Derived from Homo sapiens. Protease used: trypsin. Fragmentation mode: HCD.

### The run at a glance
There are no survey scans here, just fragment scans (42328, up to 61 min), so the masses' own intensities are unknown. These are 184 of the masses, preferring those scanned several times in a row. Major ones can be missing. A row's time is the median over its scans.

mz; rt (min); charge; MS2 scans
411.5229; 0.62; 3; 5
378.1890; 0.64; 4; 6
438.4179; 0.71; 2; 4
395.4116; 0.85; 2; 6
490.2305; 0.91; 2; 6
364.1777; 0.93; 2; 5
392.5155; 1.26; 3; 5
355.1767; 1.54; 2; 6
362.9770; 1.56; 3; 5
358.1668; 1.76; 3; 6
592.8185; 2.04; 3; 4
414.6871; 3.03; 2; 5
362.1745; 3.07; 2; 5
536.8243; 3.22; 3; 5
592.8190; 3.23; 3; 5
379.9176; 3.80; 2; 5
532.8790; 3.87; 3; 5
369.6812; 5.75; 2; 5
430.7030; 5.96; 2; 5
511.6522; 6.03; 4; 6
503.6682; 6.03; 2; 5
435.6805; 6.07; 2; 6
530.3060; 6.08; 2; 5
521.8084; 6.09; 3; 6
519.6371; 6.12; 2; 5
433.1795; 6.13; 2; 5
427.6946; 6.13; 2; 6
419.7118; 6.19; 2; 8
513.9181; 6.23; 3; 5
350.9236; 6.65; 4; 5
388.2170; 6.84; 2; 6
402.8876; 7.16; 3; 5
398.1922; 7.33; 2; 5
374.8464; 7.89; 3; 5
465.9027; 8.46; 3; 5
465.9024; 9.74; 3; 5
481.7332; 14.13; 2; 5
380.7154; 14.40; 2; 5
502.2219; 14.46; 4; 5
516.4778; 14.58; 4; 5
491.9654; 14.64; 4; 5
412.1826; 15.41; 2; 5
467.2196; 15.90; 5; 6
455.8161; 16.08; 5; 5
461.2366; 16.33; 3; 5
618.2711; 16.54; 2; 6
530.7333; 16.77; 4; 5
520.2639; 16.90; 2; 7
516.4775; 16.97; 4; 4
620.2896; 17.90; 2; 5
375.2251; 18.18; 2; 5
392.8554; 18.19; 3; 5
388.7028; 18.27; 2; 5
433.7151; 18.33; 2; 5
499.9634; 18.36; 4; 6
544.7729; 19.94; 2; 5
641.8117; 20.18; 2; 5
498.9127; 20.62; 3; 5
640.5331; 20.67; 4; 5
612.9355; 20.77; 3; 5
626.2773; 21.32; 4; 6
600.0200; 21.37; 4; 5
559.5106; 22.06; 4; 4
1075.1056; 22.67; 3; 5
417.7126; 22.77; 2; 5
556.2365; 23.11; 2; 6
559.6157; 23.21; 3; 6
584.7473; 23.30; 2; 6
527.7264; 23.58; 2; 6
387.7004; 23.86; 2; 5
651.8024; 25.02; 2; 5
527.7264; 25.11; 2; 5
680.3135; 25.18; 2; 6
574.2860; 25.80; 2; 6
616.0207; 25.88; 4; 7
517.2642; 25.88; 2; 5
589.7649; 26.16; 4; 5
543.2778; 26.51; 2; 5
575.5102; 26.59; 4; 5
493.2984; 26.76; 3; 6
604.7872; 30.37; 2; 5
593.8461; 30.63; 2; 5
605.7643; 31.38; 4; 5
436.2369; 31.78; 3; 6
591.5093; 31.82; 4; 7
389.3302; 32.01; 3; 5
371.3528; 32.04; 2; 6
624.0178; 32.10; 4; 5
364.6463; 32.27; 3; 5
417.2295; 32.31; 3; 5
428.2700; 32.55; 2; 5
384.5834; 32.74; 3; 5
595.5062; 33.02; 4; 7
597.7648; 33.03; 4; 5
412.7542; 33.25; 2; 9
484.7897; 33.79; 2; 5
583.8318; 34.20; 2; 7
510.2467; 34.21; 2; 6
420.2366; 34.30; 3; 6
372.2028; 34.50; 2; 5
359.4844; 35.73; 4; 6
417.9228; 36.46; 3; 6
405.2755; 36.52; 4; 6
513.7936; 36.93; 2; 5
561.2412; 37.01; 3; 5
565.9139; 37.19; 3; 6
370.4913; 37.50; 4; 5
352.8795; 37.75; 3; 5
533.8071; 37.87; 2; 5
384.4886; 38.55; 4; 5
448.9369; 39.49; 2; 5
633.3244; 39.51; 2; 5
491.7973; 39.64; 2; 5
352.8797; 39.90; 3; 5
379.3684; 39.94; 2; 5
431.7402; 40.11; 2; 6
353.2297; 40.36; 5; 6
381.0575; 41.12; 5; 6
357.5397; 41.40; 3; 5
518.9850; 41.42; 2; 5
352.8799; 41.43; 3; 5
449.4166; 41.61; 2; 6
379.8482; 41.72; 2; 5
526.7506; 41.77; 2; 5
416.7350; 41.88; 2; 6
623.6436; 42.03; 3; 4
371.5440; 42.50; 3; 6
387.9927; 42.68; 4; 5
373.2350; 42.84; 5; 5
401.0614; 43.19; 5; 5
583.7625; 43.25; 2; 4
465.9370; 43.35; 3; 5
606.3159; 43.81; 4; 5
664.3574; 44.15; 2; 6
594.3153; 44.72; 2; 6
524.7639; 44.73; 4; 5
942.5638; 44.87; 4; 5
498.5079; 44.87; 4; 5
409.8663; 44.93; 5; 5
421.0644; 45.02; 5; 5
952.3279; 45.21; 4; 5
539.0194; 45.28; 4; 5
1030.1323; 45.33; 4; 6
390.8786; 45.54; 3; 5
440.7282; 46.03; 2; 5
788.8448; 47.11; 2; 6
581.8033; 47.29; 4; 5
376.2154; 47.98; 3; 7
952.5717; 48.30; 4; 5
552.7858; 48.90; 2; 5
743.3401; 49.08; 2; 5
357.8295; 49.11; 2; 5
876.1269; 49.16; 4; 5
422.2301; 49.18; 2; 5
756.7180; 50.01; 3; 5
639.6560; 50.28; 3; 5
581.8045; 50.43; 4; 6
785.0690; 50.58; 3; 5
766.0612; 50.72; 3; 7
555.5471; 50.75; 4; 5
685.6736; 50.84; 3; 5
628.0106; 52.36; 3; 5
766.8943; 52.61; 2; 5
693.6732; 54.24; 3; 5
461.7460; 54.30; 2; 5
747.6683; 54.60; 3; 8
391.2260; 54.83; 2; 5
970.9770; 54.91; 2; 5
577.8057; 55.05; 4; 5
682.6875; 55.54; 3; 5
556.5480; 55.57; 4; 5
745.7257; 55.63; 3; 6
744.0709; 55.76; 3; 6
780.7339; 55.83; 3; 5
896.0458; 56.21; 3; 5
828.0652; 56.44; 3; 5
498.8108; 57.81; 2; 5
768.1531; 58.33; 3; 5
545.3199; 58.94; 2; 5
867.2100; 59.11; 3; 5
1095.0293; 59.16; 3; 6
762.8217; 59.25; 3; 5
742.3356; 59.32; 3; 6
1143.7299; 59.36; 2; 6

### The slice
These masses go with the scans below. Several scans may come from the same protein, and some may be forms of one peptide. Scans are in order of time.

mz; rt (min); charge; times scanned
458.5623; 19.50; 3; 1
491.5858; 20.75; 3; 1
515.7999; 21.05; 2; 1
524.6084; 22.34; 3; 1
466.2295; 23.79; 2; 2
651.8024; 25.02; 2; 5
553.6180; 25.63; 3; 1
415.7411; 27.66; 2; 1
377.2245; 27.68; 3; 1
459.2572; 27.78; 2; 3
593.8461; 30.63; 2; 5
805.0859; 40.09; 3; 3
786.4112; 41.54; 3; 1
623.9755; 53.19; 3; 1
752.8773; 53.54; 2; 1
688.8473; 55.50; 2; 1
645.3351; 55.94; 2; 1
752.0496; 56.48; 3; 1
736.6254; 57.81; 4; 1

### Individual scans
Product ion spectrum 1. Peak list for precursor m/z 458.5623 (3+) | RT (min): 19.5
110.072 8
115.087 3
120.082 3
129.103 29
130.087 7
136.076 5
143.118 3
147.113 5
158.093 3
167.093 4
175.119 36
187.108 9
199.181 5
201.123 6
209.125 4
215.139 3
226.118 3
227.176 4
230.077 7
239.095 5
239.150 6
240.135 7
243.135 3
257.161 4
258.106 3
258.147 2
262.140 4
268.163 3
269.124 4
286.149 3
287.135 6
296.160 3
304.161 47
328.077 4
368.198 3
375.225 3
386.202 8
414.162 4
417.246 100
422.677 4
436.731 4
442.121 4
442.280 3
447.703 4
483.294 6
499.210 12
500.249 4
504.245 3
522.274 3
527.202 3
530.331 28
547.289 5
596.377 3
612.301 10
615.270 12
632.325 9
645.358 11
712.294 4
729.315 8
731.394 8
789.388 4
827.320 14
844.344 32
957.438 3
Match: KQEGGDNDLIER (prob. 99%)
Protein: Adenylosuccinate lyase (ADSL, P30566)
Annotated peaks: y1-NH3 158.093; y1 175.119; int(LI-CO) 199.181; y3^2 209.125; int(IE-CO) 215.139; int(LI) 227.176; int(DN) 230.077; b2-H2O 239.150; b2-NH3 240.135; int(IE) 243.135; b2 257.161; y2-H2O 286.149; y2-NH3 287.135; y2 304.161; b3-H2O 368.198; b3 386.202; b8-NH3^2 414.162; y3 417.246; b8^2 422.677; b5 500.249; y4 530.331; b6 615.270; y5 645.358; b7-NH3 712.294; b7 729.315; b8-NH3 827.320; b8 844.344; b9 957.438

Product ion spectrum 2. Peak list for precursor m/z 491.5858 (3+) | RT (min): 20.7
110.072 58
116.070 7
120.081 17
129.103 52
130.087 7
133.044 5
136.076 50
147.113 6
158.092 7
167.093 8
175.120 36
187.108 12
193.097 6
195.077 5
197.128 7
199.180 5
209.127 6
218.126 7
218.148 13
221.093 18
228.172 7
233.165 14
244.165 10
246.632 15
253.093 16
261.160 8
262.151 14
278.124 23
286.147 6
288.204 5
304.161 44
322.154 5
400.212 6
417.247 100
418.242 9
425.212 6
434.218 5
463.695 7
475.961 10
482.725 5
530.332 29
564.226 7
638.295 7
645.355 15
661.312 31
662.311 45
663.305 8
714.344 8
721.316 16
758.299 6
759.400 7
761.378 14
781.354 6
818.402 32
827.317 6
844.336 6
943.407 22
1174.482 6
Against scan 1, this peptide measures about 99.07 Da heavier. Recurring here: that scan's y1, y2, y3, y3^2, y4 and y5. Shifted by that mass: that scan's b6 to 714.344 (b7 here), b8 to 943.407 (b9 here).
Match: VKQEGGDNDLIER (prob. 98%)
Protein: Adenylosuccinate lyase (ADSL, P30566)
Annotated peaks: y1-NH3 158.092; y1 175.120; y3^2 209.127; b2 228.172; y2-H2O 286.147; y2 304.161; y3-NH3 400.212; y3 417.247; b9-NH3^2 463.695; y4 530.332; y5 645.355; b7 714.344; y6 759.400; b9 943.407

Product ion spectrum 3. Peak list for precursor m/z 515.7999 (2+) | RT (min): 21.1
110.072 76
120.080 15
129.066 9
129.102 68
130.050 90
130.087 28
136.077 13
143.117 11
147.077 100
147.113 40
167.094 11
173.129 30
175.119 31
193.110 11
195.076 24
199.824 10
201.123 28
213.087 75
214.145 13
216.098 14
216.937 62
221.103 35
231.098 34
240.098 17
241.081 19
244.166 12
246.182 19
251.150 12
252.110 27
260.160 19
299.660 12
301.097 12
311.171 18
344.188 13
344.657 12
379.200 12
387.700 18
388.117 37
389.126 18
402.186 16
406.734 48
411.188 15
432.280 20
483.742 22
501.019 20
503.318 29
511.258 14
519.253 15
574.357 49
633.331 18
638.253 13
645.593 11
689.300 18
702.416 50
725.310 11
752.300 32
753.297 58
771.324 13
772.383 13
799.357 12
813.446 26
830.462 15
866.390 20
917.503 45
Match: LSQQAASVVK (prob. 99%)
Protein: Adenylosuccinate lyase (ADSL, P30566)
Annotated peaks: y1-H2O 129.102; y1-NH3 130.087; y1 147.113; a2 173.129; b2 201.123; y2 246.182; b3-H2O 311.171; y8-H2O^2 406.734; y4 432.280; y5 503.318; b5-NH3 511.258; y6 574.357; y7 702.416; y8-NH3 813.446; y8 830.462; y9 917.503

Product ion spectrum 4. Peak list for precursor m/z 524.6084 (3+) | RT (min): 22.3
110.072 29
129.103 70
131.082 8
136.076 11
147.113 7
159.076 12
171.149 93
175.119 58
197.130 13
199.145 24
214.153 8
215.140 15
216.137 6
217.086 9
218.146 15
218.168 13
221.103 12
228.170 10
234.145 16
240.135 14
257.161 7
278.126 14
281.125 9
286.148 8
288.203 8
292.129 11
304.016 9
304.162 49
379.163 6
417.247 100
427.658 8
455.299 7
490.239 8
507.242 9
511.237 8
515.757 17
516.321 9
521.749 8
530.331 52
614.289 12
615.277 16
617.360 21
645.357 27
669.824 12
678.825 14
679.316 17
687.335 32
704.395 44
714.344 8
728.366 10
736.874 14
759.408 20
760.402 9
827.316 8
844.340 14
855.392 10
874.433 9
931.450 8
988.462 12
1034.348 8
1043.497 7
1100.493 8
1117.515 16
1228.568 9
Compared with scan 2, this peptide measures about 99.07 Da heavier. Shared peaks include that scan's y1, y2, y3, y4, y5 and y6.
Match: VVKQEGGDNDLIER (prob. 99%)
Protein: Adenylosuccinate lyase (ADSL, P30566)
Annotated peaks: a2 171.149; y1 175.119; b2 199.145; int(VK) 228.170; int(KQ) 257.161; y2-H2O 286.148; y2 304.162; y3 417.247; b4 455.299; b10^2 521.749; y4 530.331; y11-H2O^2 614.289; y5 645.357; y12-NH3^2 678.825; y12^2 687.335; y13-NH3^2 728.366; y13^2 736.874; y6 759.408; y7 874.433; y8 931.450; y9 988.462; y10-NH3 1100.493; y10 1117.515

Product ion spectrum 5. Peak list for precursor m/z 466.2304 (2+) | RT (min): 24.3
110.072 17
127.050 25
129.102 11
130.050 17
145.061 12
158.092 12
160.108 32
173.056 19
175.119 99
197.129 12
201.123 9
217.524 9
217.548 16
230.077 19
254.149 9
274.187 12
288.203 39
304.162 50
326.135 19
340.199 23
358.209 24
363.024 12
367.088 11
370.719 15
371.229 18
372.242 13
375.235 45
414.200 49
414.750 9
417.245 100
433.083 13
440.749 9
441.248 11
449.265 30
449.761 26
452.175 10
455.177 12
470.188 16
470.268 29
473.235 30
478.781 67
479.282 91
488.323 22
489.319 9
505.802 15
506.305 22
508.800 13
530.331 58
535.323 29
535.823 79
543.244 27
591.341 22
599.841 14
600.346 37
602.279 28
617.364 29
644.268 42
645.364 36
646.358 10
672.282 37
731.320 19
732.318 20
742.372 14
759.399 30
Against scan 1, this peptide measures about 442.22 Da lighter. The peaks in common include that scan's y1, y2, y3, y4 and y5. Moved by the same mass: scan 1's b6 to 173.056 (b2 here).
Match: GDNDLIER (prob. 99%)
Protein: Adenylosuccinate lyase (ADSL, P30566)
Annotated peaks: a2 145.061; y1-NH3 158.092; b2 173.056; y1 175.119; y2 304.162; y3 417.245; y4 530.331; y5 645.364; y6-NH3 742.372; y6 759.399

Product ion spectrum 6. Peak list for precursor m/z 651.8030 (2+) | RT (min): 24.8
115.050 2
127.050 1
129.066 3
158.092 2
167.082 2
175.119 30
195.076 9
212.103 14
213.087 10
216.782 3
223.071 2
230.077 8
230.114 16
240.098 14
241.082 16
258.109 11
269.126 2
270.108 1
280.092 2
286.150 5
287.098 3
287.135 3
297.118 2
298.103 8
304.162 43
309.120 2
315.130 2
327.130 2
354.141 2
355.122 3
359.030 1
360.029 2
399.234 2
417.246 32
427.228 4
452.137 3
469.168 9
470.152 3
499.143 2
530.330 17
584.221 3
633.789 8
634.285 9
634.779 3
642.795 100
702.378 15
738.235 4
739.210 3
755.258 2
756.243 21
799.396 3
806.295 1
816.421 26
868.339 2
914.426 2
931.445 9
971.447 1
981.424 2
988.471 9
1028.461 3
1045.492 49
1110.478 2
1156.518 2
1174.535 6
Compared with scan 1, the neutral mass is about 71.07 Da lighter. Shared peaks include that scan's y1, y2, y3 and y4. Shifted by that mass: scan 1's b3 to 315.130.
Match: QEGGDND[Carbamidomethyl]LIER (prob. 75%)
Protein: Adenylosuccinate lyase (ADSL, P30566), if the peptide is right
Annotated peaks: int(GG) 115.050; y1-NH3 158.092; y1 175.119; int(DN) 230.077; a2 230.114; b2-H2O 240.098; b2-NH3 241.082; b2 258.109; y2-H2O 286.150; int(ND[Carbamidomethyl]) 287.098; a3 287.135; b3-H2O 297.118; b3-NH3 298.103; y2 304.162; b3 315.130; b4-H2O 354.141; b4-NH3 355.122; y3-H2O 399.234; y3 417.246; b5-H2O 469.168; b5-NH3 470.152; y4 530.330; prec-H2O^2 642.795; y5 702.378; b7-H2O 755.258; b7-NH3 756.243; y6-NH3 799.396; y6 816.421; b8-H2O 868.339; y7-NH3 914.426; y7 931.445; y8-NH3 971.447; b9-H2O 981.424; y8 988.471; y9-NH3 1028.461; y9 1045.492; b10-H2O 1110.478; y10-H2O 1156.518; y10 1174.535

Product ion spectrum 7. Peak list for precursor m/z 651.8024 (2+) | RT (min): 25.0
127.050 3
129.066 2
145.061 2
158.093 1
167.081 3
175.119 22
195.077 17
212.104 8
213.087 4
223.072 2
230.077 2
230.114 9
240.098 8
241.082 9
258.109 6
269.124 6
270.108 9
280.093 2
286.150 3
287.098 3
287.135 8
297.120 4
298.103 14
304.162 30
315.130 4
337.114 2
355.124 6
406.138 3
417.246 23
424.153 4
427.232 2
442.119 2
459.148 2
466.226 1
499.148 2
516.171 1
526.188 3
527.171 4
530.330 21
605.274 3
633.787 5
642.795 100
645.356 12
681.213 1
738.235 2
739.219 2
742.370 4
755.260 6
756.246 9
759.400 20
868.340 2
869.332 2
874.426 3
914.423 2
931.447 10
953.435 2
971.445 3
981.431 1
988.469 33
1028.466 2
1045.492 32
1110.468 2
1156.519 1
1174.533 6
Against scan 1, this peptide measures about 71.07 Da lighter. Recurring here: scan 1's y1, y2, y3, y4 and y5. Moved by the same mass: scan 1's b3 to 315.130.
Match: QEGGD[Carbamidomethyl]NDLIER (prob. 75%)
Protein: Adenylosuccinate lyase (ADSL, P30566), if the peptide is right
Annotated peaks: y1-NH3 158.093; y1 175.119; int(GD[Carbamidomethyl]) 230.077; a2 230.114; b2-H2O 240.098; b2-NH3 241.082; b2 258.109; y2-H2O 286.150; int(D[Carbamidomethyl]N) 287.098; a3 287.135; b3-H2O 297.120; b3-NH3 298.103; y2 304.162; b3 315.130; b4-NH3 355.124; y3 417.246; int(GD[Carbamidomethyl]ND) 459.148; y7^2 466.226; b5-H2O 526.188; b5-NH3 527.171; y4 530.330; prec-H2O^2 642.795; y5 645.356; y6-NH3 742.370; b7-H2O 755.260; b7-NH3 756.246; y6 759.400; b8-H2O 868.340; b8-NH3 869.332; y7-NH3 914.423; y7 931.447; y8-NH3 971.445; b9-H2O 981.431; y8 988.469; y9-NH3 1028.466; y9 1045.492; b10-H2O 1110.468; y10-H2O 1156.519; y10 1174.533

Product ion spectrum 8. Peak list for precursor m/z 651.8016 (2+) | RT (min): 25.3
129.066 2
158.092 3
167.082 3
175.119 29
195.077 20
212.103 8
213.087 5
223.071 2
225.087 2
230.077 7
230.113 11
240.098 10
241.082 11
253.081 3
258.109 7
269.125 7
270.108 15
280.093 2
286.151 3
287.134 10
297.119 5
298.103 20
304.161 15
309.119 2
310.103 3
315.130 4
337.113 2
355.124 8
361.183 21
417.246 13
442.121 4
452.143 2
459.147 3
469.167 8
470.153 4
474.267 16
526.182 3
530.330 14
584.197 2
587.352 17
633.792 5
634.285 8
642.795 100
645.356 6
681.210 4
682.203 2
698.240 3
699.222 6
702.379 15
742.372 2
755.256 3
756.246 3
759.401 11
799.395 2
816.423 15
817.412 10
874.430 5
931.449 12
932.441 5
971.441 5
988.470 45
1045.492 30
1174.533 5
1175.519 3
Relative to scan 1, this peptide measures about 71.08 Da lighter. The peaks in common include scan 1's y1, y2, y3 and y4. Moved by the same mass: that scan's b3 to 315.130.
Match: QEGGDND[Carbamidomethyl]LIER (prob. 60%); QEGGDNDLIE[Carbamidomethyl]R (prob. 10%)
Protein: Adenylosuccinate lyase (ADSL, P30566), if the peptide is right
Annotated peaks (first sequence): y1-NH3 158.092; y1 175.119; int(DN) 230.077; a2 230.113; b2-H2O 240.098; b2-NH3 241.082; b2 258.109; y2-H2O 286.151; a3 287.134; b3-H2O 297.119; b3-NH3 298.103; y2 304.161; b3 315.130; b4-NH3 355.124; y3 417.246; int(GDND[Carbamidomethyl]) 459.147; b5-H2O 469.167; b5-NH3 470.153; y4 530.330; b6-NH3 584.197; prec-H2O^2 642.795; y5 702.379; b7-H2O 755.256; b7-NH3 756.246; y6-NH3 799.395; y6 816.423; y7 931.449; y8-NH3 971.441; y8 988.470; y9 1045.492; y10 1174.533

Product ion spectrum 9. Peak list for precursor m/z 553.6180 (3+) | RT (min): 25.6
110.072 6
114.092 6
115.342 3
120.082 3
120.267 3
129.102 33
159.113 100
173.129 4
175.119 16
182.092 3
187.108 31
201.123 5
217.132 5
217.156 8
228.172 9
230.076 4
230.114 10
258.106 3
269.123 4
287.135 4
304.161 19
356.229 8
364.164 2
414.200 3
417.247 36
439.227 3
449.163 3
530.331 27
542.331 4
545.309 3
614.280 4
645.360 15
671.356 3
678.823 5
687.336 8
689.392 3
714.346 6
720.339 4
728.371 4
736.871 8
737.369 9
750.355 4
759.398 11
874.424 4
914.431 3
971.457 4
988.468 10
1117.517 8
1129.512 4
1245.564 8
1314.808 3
Against scan 4, the neutral mass is about 87.03 Da heavier. Shared peaks include that scan's y4, y5, y6, y7, y9, y10, y12^2 and y13^2. Moved by the same mass: scan 4's b4 to 542.331 (b5 here).
Match: SVVKQEGGDNDLIER (prob. 99%)
Protein: Adenylosuccinate lyase (ADSL, P30566)
Annotated peaks: a2 159.113; y1 175.119; b2 187.108; int(VK) 228.172; int(DN) 230.076; y2-NH3 287.135; y2 304.161; int(VKQ) 356.229; y3 417.247; y4 530.331; b5 542.331; y11-H2O^2 614.280; y5 645.360; y12-NH3^2 678.823; y12^2 687.336; y13^2 736.871; y13^2 13C 737.369; y6 759.398; y7 874.424; y8-NH3 914.431; y9-NH3 971.457; y9 988.468; y10 1117.517; b11 1129.512; y11 1245.564

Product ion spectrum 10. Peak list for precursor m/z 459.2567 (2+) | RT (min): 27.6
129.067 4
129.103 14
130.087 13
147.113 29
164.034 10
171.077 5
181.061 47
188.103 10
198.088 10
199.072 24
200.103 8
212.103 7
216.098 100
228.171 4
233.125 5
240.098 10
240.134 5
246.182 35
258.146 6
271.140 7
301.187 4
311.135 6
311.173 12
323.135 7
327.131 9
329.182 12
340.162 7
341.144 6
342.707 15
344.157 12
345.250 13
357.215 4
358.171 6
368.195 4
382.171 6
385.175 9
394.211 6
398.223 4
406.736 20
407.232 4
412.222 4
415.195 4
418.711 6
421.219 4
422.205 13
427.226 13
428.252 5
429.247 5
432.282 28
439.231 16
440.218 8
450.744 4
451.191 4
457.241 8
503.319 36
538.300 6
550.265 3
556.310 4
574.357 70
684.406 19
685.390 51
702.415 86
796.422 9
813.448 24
Relative to scan 3, the neutral mass is about 113.09 Da lighter. The peaks in common include that scan's y1, y2, y4, y5, y6 and y7.
Match: SQQAASVVK (prob. 99%)
Protein: Adenylosuccinate lyase (ADSL, P30566)
Annotated peaks: y1-H2O 129.103; y1-NH3 130.087; y1 147.113; a2 188.103; b2-H2O 198.088; b2-NH3 199.072; int(QA) 200.103; b2 216.098; y2-H2O 228.171; int(ASV-H2O) 240.134; y2 246.182; int(ASV) 258.146; int(QAA) 271.140; b3-NH3 327.131; int(AASV) 329.182; y7-H2O^2 342.707; b3 344.157; y3 345.250; int(ASVV) 357.215; int(QAAS) 358.171; y8-H2O^2 406.736; y8-NH3^2 407.232; b4 415.195; y4 432.282; prec-NH3^2 450.744; y5 503.319; y6 574.357; y7-H2O 684.406; y7-NH3 685.390; y7 702.415; y8-NH3 813.448

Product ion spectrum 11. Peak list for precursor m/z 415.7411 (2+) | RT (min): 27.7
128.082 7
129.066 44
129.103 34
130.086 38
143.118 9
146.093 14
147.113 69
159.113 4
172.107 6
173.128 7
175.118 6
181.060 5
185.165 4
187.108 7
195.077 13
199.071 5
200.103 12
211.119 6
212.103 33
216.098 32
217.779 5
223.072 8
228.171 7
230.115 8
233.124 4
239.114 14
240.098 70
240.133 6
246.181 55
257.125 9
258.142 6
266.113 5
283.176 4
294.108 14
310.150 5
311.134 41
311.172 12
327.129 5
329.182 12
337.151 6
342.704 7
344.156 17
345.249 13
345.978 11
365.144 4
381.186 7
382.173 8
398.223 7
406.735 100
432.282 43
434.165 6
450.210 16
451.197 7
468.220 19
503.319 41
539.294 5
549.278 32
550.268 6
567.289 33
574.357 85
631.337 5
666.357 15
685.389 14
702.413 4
Compared with scan 10, this peptide measures about 87.03 Da lighter. Recurring here: that scan's y1, y2, y3, y4, y5, y6 and y7. Shifted by that mass: scan 10's b3 to 257.125 (b2 here).
Match: QQAASVVK (prob. 99%)
Protein: Adenylosuccinate lyase (ADSL, P30566)
Annotated peaks: y1-H2O 129.103; y1-NH3 130.086; y1 147.113; int(SV-CO) 159.113; int(QA-CO) 172.107; int(SV) 187.108; int(QA) 200.103; int(AAS-H2O) 212.103; y2-H2O 228.171; int(AAS) 230.115; b2-H2O 239.114; b2-NH3 240.098; int(ASV-H2O) 240.133; y2 246.181; b2 257.125; int(ASV) 258.142; b3-H2O 310.150; b3-NH3 311.134; int(AASV) 329.182; y7-H2O^2 342.704; y3 345.249; b4-H2O 381.186; b4-NH3 382.173; prec-H2O^2 406.735; y4 432.282; b5-H2O 468.220; y5 503.319; b6-H2O 567.289; y6 574.357; b7-H2O 666.357; y7-NH3 685.389; y7 702.413

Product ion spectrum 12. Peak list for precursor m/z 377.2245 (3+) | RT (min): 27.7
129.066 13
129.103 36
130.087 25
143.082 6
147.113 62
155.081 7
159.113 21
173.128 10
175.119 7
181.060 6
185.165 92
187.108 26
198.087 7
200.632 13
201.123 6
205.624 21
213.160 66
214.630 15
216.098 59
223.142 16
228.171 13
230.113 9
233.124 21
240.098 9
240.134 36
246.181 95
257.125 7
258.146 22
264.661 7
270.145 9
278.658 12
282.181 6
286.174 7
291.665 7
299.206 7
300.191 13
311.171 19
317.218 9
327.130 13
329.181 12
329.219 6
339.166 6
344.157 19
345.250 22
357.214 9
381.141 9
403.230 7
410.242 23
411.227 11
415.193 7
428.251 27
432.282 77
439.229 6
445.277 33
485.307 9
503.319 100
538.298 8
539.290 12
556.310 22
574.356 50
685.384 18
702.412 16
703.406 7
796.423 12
Compared with scan 3, the neutral mass is about 99.07 Da heavier. The peaks in common include scan 3's y1, y2, y4, y5, y6 and y7. Shifted by that mass: scan 3's b2 to 300.191 (b3 here).
Match: VLSQQAASVVK (prob. 99%)
Protein: Adenylosuccinate lyase (ADSL, P30566)
Annotated peaks: y1-H2O 129.103; y1-NH3 130.087; int(AA) 143.082; y1 147.113; int(SV-CO) 159.113; y3^2 173.128; a2 185.165; int(SV) 187.108; int(SQ-H2O) 198.087; int(LS) 201.123; b2 213.160; int(SQ) 216.098; y2-H2O 228.171; int(AAS) 230.113; int(ASV-H2O) 240.134; y2 246.181; int(QQ) 257.125; int(ASV) 258.146; b3-H2O 282.181; int(SVV) 286.174; b3 300.191; int(LSQ-H2O) 311.171; int(LSQ) 329.181; int(SQQ) 344.157; y3 345.250; int(ASVV) 357.214; b4-H2O 410.242; b4-NH3 411.227; int(SQQA) 415.193; b4 428.251; y4 432.282; y5-H2O 485.307; y5 503.319; b5-H2O 538.298; b5 556.310; y6 574.356; y7-NH3 685.384; y7 702.412

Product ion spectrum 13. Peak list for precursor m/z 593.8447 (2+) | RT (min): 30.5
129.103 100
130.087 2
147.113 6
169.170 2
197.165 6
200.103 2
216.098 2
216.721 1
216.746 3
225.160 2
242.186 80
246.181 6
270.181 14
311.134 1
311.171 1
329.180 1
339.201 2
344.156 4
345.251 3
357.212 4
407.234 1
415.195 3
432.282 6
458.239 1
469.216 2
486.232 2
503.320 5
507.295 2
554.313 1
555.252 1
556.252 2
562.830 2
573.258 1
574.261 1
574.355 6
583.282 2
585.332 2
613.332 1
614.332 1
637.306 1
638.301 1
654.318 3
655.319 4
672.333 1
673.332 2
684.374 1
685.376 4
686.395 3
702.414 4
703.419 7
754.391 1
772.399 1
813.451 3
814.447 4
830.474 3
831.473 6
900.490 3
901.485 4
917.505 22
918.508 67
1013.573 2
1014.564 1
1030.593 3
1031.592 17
Compared with scan 12, the neutral mass is about 57.02 Da heavier. Recurring here: scan 12's y1, y2, y3, y4, y5, y6 and y7. Moved by the same mass: that scan's b2 to 270.181, b3 to 357.212, b5 to 613.332.
Match: [Carbamidomethyl]-VLSQQAASVVK (prob. 90%)
Protein: Adenylosuccinate lyase (ADSL, P30566)
Annotated peaks: a1 129.103; y1-NH3 130.087; y1 147.113; int(QA) 200.103; int(SQ) 216.098; a2 242.186; y2 246.181; b2 270.181; int(LSQ-H2O) 311.171; int(LSQ) 329.180; b3-H2O 339.201; int(SQQ) 344.156; y3 345.251; b3 357.212; int(SQQA) 415.195; y4 432.282; y5 503.320; y6 574.355; prec-NH3^2 585.332; b5 613.332; b6 684.374; y7 702.414; y8-NH3 813.451; y8 830.474; y9-NH3 900.490; y9 917.505; y10-NH3 1013.573; y10 1030.593

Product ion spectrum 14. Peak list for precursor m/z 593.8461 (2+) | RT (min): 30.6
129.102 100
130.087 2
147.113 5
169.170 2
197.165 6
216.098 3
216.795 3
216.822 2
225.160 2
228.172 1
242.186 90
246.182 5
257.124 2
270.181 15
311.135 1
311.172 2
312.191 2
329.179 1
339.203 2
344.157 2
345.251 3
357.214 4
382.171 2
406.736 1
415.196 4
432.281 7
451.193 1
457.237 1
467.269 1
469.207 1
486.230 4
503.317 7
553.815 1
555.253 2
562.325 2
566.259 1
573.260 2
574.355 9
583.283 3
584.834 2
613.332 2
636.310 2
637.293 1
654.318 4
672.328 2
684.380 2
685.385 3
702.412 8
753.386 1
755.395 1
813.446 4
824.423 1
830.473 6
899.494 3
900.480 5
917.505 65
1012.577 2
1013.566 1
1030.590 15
Same precursor as scan 13 and at about the same time. The peaks in common include scan 13's y3, y4, y5, y6, y7, y8, y9 and y10.
Match: [Carbamidomethyl]-VLSQQAASVVK (prob. 75%)
Protein: Adenylosuccinate lyase (ADSL, P30566), if the peptide is right
Annotated peaks: a1 129.102; y1-NH3 130.087; y1 147.113; int(SQ) 216.098; y2-H2O 228.172; a2 242.186; y2 246.182; int(QQ) 257.124; b2 270.181; int(LSQ-H2O) 311.172; int(LSQ) 329.179; b3-H2O 339.203; int(SQQ) 344.157; y3 345.251; b3 357.214; y8-H2O^2 406.736; int(SQQA) 415.196; y4 432.281; int(LSQQ) 457.237; y5 503.317; y6 574.355; prec-H2O^2 584.834; b5 613.332; y7-NH3 685.385; y7 702.412; b7 755.395; y8-NH3 813.446; b8-H2O 824.423; y8 830.473; y9-H2O 899.494; y9-NH3 900.480; y9 917.505; y10-H2O 1012.577; y10-NH3 1013.566; y10 1030.590

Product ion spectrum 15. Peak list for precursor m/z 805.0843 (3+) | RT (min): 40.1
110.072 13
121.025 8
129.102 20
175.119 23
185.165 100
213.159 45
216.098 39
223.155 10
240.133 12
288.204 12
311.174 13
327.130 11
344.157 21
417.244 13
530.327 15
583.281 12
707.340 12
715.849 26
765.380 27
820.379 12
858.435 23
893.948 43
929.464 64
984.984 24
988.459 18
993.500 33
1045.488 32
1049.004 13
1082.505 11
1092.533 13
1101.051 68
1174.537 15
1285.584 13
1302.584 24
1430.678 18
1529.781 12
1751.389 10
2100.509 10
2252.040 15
Match: VLSQQAASVVKQEGGDND[Carbamidomethyl]LIER (prob. 35%); VLSQQAASVVKQEGGD[Carbamidomethyl]NDLIER (prob. 35%)
Protein: Adenylosuccinate lyase (ADSL, P30566), if the peptide is right
Annotated peaks (first sequence): y1 175.119; a2 185.165; b2 213.159; int(SQ) 216.098; int(SQQ) 344.157; y3 417.244; y4 530.327; y12-NH3^2 707.340; y12^2 715.849; y13^2 765.380; y15^2 858.435; y16^2 893.948; y17^2 929.464; y18-NH3^2 984.984; y8 988.459; y18^2 993.500; y9 1045.488; y19-NH3^2 1049.004; y20-NH3^2 1092.533; y20^2 1101.051; y10 1174.537; y11-NH3 1285.584; y11 1302.584; y12 1430.678; y13 1529.781

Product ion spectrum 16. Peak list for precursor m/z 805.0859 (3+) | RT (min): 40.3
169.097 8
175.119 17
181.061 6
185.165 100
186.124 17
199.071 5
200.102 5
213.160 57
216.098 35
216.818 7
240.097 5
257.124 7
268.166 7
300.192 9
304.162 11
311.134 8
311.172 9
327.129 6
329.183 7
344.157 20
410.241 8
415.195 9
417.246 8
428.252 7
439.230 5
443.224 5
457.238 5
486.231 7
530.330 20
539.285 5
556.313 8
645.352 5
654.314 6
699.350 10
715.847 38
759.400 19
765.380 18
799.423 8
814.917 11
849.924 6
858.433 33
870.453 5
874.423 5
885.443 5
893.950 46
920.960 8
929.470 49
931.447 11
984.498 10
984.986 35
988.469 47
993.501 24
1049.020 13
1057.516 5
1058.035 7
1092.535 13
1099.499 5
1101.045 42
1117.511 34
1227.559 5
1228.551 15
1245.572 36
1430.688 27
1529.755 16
Against scan 9, the neutral mass is about 754.40 Da heavier. The peaks in common include that scan's y3, y4, y5, y6, y7, y9, y10 and y11.
Match: VLSQQAASVVK[Carbamidomethyl]QEGGDNDLIER (prob. 90%)
Protein: Adenylosuccinate lyase (ADSL, P30566)
Annotated peaks: y1 175.119; a2 185.165; int(QA) 200.102; b2 213.160; int(SQ) 216.098; int(QQ) 257.124; b3 300.192; y2 304.162; int(LSQ-H2O) 311.172; int(LSQ) 329.183; int(SQQ) 344.157; b4-H2O 410.241; int(SQQA) 415.195; y3 417.246; b4 428.252; int(K[Carbamidomethyl]QE) 443.224; int(LSQQ) 457.238; y9-NH3^2 486.231; y4 530.330; b5-NH3 539.285; b5 556.313; y5 645.352; y12^2 715.847; y6 759.400; y13^2 765.380; y14^2 814.917; y15-NH3^2 849.924; y15^2 858.433; y7 874.423; y16-NH3^2 885.443; y16^2 893.950; y17-NH3^2 920.960; y17^2 929.470; y8 931.447; y18-H2O^2 984.498; y18-NH3^2 984.986; y9 988.469; y18^2 993.501; y19-NH3^2 1049.020; y20-NH3^2 1092.535; y10-H2O 1099.499; y20^2 1101.045; y10 1117.511; y11-H2O 1227.559; y11-NH3 1228.551; y11 1245.572; y12 1430.688; y13 1529.755

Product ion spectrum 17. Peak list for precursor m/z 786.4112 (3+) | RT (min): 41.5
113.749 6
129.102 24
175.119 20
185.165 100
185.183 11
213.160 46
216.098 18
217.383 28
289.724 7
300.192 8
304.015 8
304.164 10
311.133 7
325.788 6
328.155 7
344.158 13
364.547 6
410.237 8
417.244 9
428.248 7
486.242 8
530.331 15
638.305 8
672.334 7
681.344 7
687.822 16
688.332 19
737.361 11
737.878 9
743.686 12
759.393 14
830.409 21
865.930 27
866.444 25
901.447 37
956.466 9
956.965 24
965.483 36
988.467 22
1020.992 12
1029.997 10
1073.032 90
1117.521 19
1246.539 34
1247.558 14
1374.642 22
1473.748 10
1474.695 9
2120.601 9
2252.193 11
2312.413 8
Compared with scan 16, this peptide measures about 56.02 Da lighter. Shared peaks include that scan's b4, y1, y2, y3, y4, y6, y9 and y10. Moved by the same mass, divided by the ion's charge: that scan's y12 to 1374.642, y12^2 to 687.822, y13^2 to 737.361, y15^2 to 830.409, y16^2 to 865.930.
Match: VLSQQAASVVKQ[Deamidated]EGGDNDLIER (prob. 99%)
Protein: Adenylosuccinate lyase (ADSL, P30566)
Annotated peaks: y1 175.119; a2 185.165; b2 213.160; int(SQ) 216.098; b3 300.192; y2 304.164; int(SQQ) 344.158; b4-H2O 410.237; y3 417.244; b4 428.248; y4 530.331; b7-NH3 681.344; y12^2 687.822; y13^2 737.361; y6 759.393; y15^2 830.409; y16^2 865.930; y17^2 901.447; y18-H2O^2 956.466; y18-NH3^2 956.965; y18^2 965.483; y9 988.467; y19-NH3^2 1020.992; y20^2 1073.032; y10 1117.521; y11 1246.539; y12 1374.642

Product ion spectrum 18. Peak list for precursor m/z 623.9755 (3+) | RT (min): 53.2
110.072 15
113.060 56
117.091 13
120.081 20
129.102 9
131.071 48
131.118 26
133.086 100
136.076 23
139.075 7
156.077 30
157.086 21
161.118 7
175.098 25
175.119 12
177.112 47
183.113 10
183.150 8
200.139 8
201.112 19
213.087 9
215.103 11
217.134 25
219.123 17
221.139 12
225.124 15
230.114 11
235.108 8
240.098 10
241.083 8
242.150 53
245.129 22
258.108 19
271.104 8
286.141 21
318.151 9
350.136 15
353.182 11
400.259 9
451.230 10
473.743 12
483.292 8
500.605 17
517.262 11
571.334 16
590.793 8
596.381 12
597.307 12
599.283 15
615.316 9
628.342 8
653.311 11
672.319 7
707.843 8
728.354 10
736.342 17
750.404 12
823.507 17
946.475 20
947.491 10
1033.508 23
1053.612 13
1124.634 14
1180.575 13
Match: IQVDAYFSPIHSQLDH (prob. 99%)
Protein: Adenylosuccinate lyase (ADSL, P30566)
Annotated peaks: H immonium 110.072; F immonium 120.081; Y immonium 136.076; y1 156.077; b2-NH3 225.124; b2 242.150; y2 271.104; int(VDA) 286.141; int(DAY) 350.136; y8^2 473.743; y9^2 517.262; y10^2 590.793; y5 599.283; y11^2 672.319; y12^2 707.843; y6 736.342; y8 946.475; y9 1033.508; y10 1180.575

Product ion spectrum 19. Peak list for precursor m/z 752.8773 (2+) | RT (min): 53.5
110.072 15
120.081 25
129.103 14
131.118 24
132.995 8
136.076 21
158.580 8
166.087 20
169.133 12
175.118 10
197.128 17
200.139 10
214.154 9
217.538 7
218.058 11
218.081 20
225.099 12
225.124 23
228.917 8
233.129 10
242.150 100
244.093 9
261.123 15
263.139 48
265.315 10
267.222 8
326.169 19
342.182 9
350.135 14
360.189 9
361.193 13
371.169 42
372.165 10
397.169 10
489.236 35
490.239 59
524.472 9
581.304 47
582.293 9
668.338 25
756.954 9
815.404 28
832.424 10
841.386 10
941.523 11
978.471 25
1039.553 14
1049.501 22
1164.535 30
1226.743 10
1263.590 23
Compared with scan 18, this peptide measures about 365.16 Da lighter. The peaks in common include scan 18's b2. Shifted by that mass: that scan's y6 to 371.169 (y3 here), y8 to 581.304 (y5 here), y9 to 668.338 (y6 here), y10 to 815.404 (y7 here).
Match: IQVDAYFSPIHSQ (prob. 99%)
Protein: Adenylosuccinate lyase (ADSL, P30566)
Annotated peaks: H immonium 110.072; F immonium 120.081; Y immonium 136.076; a2 214.154; int(HS) 225.099; b2-NH3 225.124; b2 242.150; int(DAY) 350.135; y3 371.169; y5 581.304; y6 668.338; y7 815.404; y8 978.471; y9 1049.501; y10 1164.535; y11 1263.590

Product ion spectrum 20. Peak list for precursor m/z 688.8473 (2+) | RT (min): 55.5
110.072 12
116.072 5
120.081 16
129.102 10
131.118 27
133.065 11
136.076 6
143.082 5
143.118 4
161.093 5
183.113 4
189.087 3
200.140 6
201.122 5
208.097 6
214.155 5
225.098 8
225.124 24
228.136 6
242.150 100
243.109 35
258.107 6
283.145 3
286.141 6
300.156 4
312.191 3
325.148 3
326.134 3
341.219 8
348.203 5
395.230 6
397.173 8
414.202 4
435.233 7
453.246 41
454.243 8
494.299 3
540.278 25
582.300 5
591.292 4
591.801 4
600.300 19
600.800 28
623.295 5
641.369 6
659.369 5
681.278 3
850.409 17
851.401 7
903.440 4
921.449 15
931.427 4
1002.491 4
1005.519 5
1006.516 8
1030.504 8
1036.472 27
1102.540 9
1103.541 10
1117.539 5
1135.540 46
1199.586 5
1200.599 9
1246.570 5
Against scan 19, the neutral mass is about 128.06 Da lighter. The peaks in common include scan 19's b2. Shifted by that mass: scan 19's y3 to 243.109 (y2 here), y5 to 453.246 (y4 here), y6 to 540.278 (y5 here), y8 to 850.409 (y7 here), y9 to 921.449 (y8 here).
Match: IQVDAYFSPIHS (prob. 99%)
Protein: Adenylosuccinate lyase (ADSL, P30566)
Annotated peaks: H immonium 110.072; F immonium 120.081; Y immonium 136.076; int(QV-CO) 200.140; a2 214.155; y2-H2O 225.098; b2-NH3 225.124; int(QV) 228.136; b2 242.150; y2 243.109; int(VDA) 286.141; b3 341.219; int(PIH) 348.203; int(QVDA) 414.202; y4-H2O 435.233; y4 453.246; y5 540.278; y11-H2O^2 623.295; y7 850.409; y8-H2O 903.440; y8 921.449; y9 1036.472; y10 1135.540; y11-NH3 1246.570

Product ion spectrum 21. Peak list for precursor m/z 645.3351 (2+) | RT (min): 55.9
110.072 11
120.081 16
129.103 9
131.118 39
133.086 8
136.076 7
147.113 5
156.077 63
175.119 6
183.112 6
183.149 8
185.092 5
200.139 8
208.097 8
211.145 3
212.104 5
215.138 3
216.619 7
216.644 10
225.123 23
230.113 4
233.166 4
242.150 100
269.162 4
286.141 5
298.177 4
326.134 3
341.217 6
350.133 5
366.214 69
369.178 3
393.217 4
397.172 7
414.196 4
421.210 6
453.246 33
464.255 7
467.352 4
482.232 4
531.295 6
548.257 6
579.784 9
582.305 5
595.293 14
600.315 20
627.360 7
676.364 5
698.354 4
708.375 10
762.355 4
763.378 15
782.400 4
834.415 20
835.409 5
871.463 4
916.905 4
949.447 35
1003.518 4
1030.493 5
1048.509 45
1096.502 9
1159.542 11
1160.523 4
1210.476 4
Compared with scan 20, the neutral mass is about 87.02 Da lighter. Shared peaks include that scan's b2 and b3. Moved by the same mass: scan 20's y4 to 366.214 (y3 here), y5 to 453.246 (y4 here), y7 to 763.378 (y6 here), y8 to 834.415 (y7 here), y9 to 949.447 (y8 here).
Match: IQVDAYFSPIH (prob. 99%)
Protein: Adenylosuccinate lyase (ADSL, P30566)
Annotated peaks: H immonium 110.072; F immonium 120.081; Y immonium 136.076; y1 156.077; int(PI-CO) 183.149; int(SP) 185.092; int(PI) 211.145; b2-NH3 225.123; b2 242.150; y2 269.162; int(VDA) 286.141; int(SPI) 298.177; b3 341.217; int(DAY) 350.133; y3 366.214; int(QVDA) 414.196; y4 453.246; y10-H2O^2 579.784; y5-H2O 582.305; y5 600.315; y6 763.378; y7 834.415; y8 949.447; y9-H2O 1030.493; y9 1048.509; y10-NH3 1159.542

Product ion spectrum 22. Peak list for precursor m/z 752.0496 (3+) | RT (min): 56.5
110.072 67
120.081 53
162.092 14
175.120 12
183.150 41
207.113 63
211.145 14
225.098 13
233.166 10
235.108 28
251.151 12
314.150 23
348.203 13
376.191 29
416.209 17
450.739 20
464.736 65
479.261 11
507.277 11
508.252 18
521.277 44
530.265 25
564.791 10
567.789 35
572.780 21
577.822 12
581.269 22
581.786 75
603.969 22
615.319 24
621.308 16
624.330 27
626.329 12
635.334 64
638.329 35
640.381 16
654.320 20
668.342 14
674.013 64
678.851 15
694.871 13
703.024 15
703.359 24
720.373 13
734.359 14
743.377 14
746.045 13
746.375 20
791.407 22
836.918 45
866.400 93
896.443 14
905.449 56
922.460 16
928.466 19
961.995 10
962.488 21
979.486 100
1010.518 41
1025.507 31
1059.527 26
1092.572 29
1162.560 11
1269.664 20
Match: FSPIHSQLDHLLDPSSFTGR (prob. 99%)
Protein: Adenylosuccinate lyase (ADSL, P30566)
Annotated peaks: H immonium 110.072; F immonium 120.081; y1 175.120; int(PI-CO) 183.150; a2 207.113; int(PI) 211.145; int(HS) 225.098; b2 235.108; int(IH) 251.151; b3-H2O 314.150; int(PIH) 348.203; y7^2 376.191; int(LDHL) 479.261; b10-H2O^2 572.780; b10^2 581.786; y11^2 615.319; b11^2 638.329; y6 654.320; y18^3 674.013; b12^2 694.871; y19^3 703.024; y19^3 13C 703.359; y13-H2O^2 720.373; b13-H2O^2 743.377; prec-H2O^3 746.045; prec-NH3^3 746.375; y15^2 836.918; y8 866.400; y16-H2O^2 896.443; y16^2 905.449; y17^2 961.995; y9 979.486; y18^2 1010.518; b9 1025.507; y10 1092.572; b10 1162.560

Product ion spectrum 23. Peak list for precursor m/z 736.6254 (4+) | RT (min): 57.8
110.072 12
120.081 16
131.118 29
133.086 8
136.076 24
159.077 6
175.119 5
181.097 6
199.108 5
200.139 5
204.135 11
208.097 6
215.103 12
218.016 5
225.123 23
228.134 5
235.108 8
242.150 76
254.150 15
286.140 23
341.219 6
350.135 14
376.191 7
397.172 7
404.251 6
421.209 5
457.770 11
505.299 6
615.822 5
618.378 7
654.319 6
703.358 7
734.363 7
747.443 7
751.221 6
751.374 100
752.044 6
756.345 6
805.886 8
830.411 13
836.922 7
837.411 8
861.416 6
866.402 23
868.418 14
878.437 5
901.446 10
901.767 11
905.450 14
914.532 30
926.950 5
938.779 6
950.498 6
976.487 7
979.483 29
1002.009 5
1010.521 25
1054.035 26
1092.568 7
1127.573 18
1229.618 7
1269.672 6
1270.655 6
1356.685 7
Against scan 22, this peptide measures about 689.35 Da heavier. The peaks in common include that scan's y6, y7^2, y8, y9, y10, y15^2, y16^2 and y18^2.
Match: IQVDAYFSPIHSQLDHLLDPSSFTGR (prob. 99%)
Protein: Adenylosuccinate lyase (ADSL, P30566)
Annotated peaks: H immonium 110.072; F immonium 120.081; Y immonium 136.076; int(TG) 159.077; y1 175.119; int(QV-CO) 200.139; int(VD) 215.103; b2-NH3 225.123; int(QV) 228.134; int(AY) 235.108; b2 242.150; int(VDA) 286.140; b3 341.219; int(DAY) 350.135; y7^2 376.191; y6 654.319; y7 751.374; y20^3 752.044; y15^2 836.922; b7 837.411; y8 866.402; y23^3 868.418; y24^3 901.446; y16^2 905.450; y9 979.483; y18-NH3^2 1002.009; y18^2 1010.521; y19^2 1054.035; y10 1092.568; y20^2 1127.573; y11 1229.618; b24^2 1356.685

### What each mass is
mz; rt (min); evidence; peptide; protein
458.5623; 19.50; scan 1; KQEGGDNDLIER; ADSL
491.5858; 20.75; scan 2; VKQEGGDNDLIER; ADSL
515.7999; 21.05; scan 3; LSQQAASVVK; ADSL
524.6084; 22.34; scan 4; VVKQEGGDNDLIER; ADSL
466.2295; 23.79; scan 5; GDNDLIER; ADSL
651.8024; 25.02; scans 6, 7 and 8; QEGGDND[Carbamidomethyl]LIER (uncertain); ADSL, if the peptide is right
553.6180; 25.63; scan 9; SVVKQEGGDNDLIER; ADSL
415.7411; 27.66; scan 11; QQAASVVK; ADSL
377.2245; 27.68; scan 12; VLSQQAASVVK; ADSL
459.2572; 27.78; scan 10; SQQAASVVK; ADSL
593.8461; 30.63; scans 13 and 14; [Carbamidomethyl]-VLSQQAASVVK; ADSL
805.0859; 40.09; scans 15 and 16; VLSQQAASVVK[Carbamidomethyl]QEGGDNDLIER; ADSL
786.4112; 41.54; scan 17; VLSQQAASVVKQ[Deamidated]EGGDNDLIER; ADSL
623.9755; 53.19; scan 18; IQVDAYFSPIHSQLDH; ADSL
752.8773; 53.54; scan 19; IQVDAYFSPIHSQ; ADSL
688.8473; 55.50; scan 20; IQVDAYFSPIHS; ADSL
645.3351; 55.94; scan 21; IQVDAYFSPIH; ADSL
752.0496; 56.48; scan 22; FSPIHSQLDHLLDPSSFTGR; ADSL
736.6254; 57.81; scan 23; IQVDAYFSPIHSQLDHLLDPSSFTGR; ADSL

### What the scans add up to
- Scans 1, 2, 3, 4, 5, 9, 10, 11, 12, 13, 16, 17, 18, 19, 20, 21, 22 and 23: 16 peptides of Adenylosuccinate lyase (ADSL, P30566). These scans cover residues 405-452 of its 484 residues. Scans 6, 7, 8, 14 and 15 may belong here too.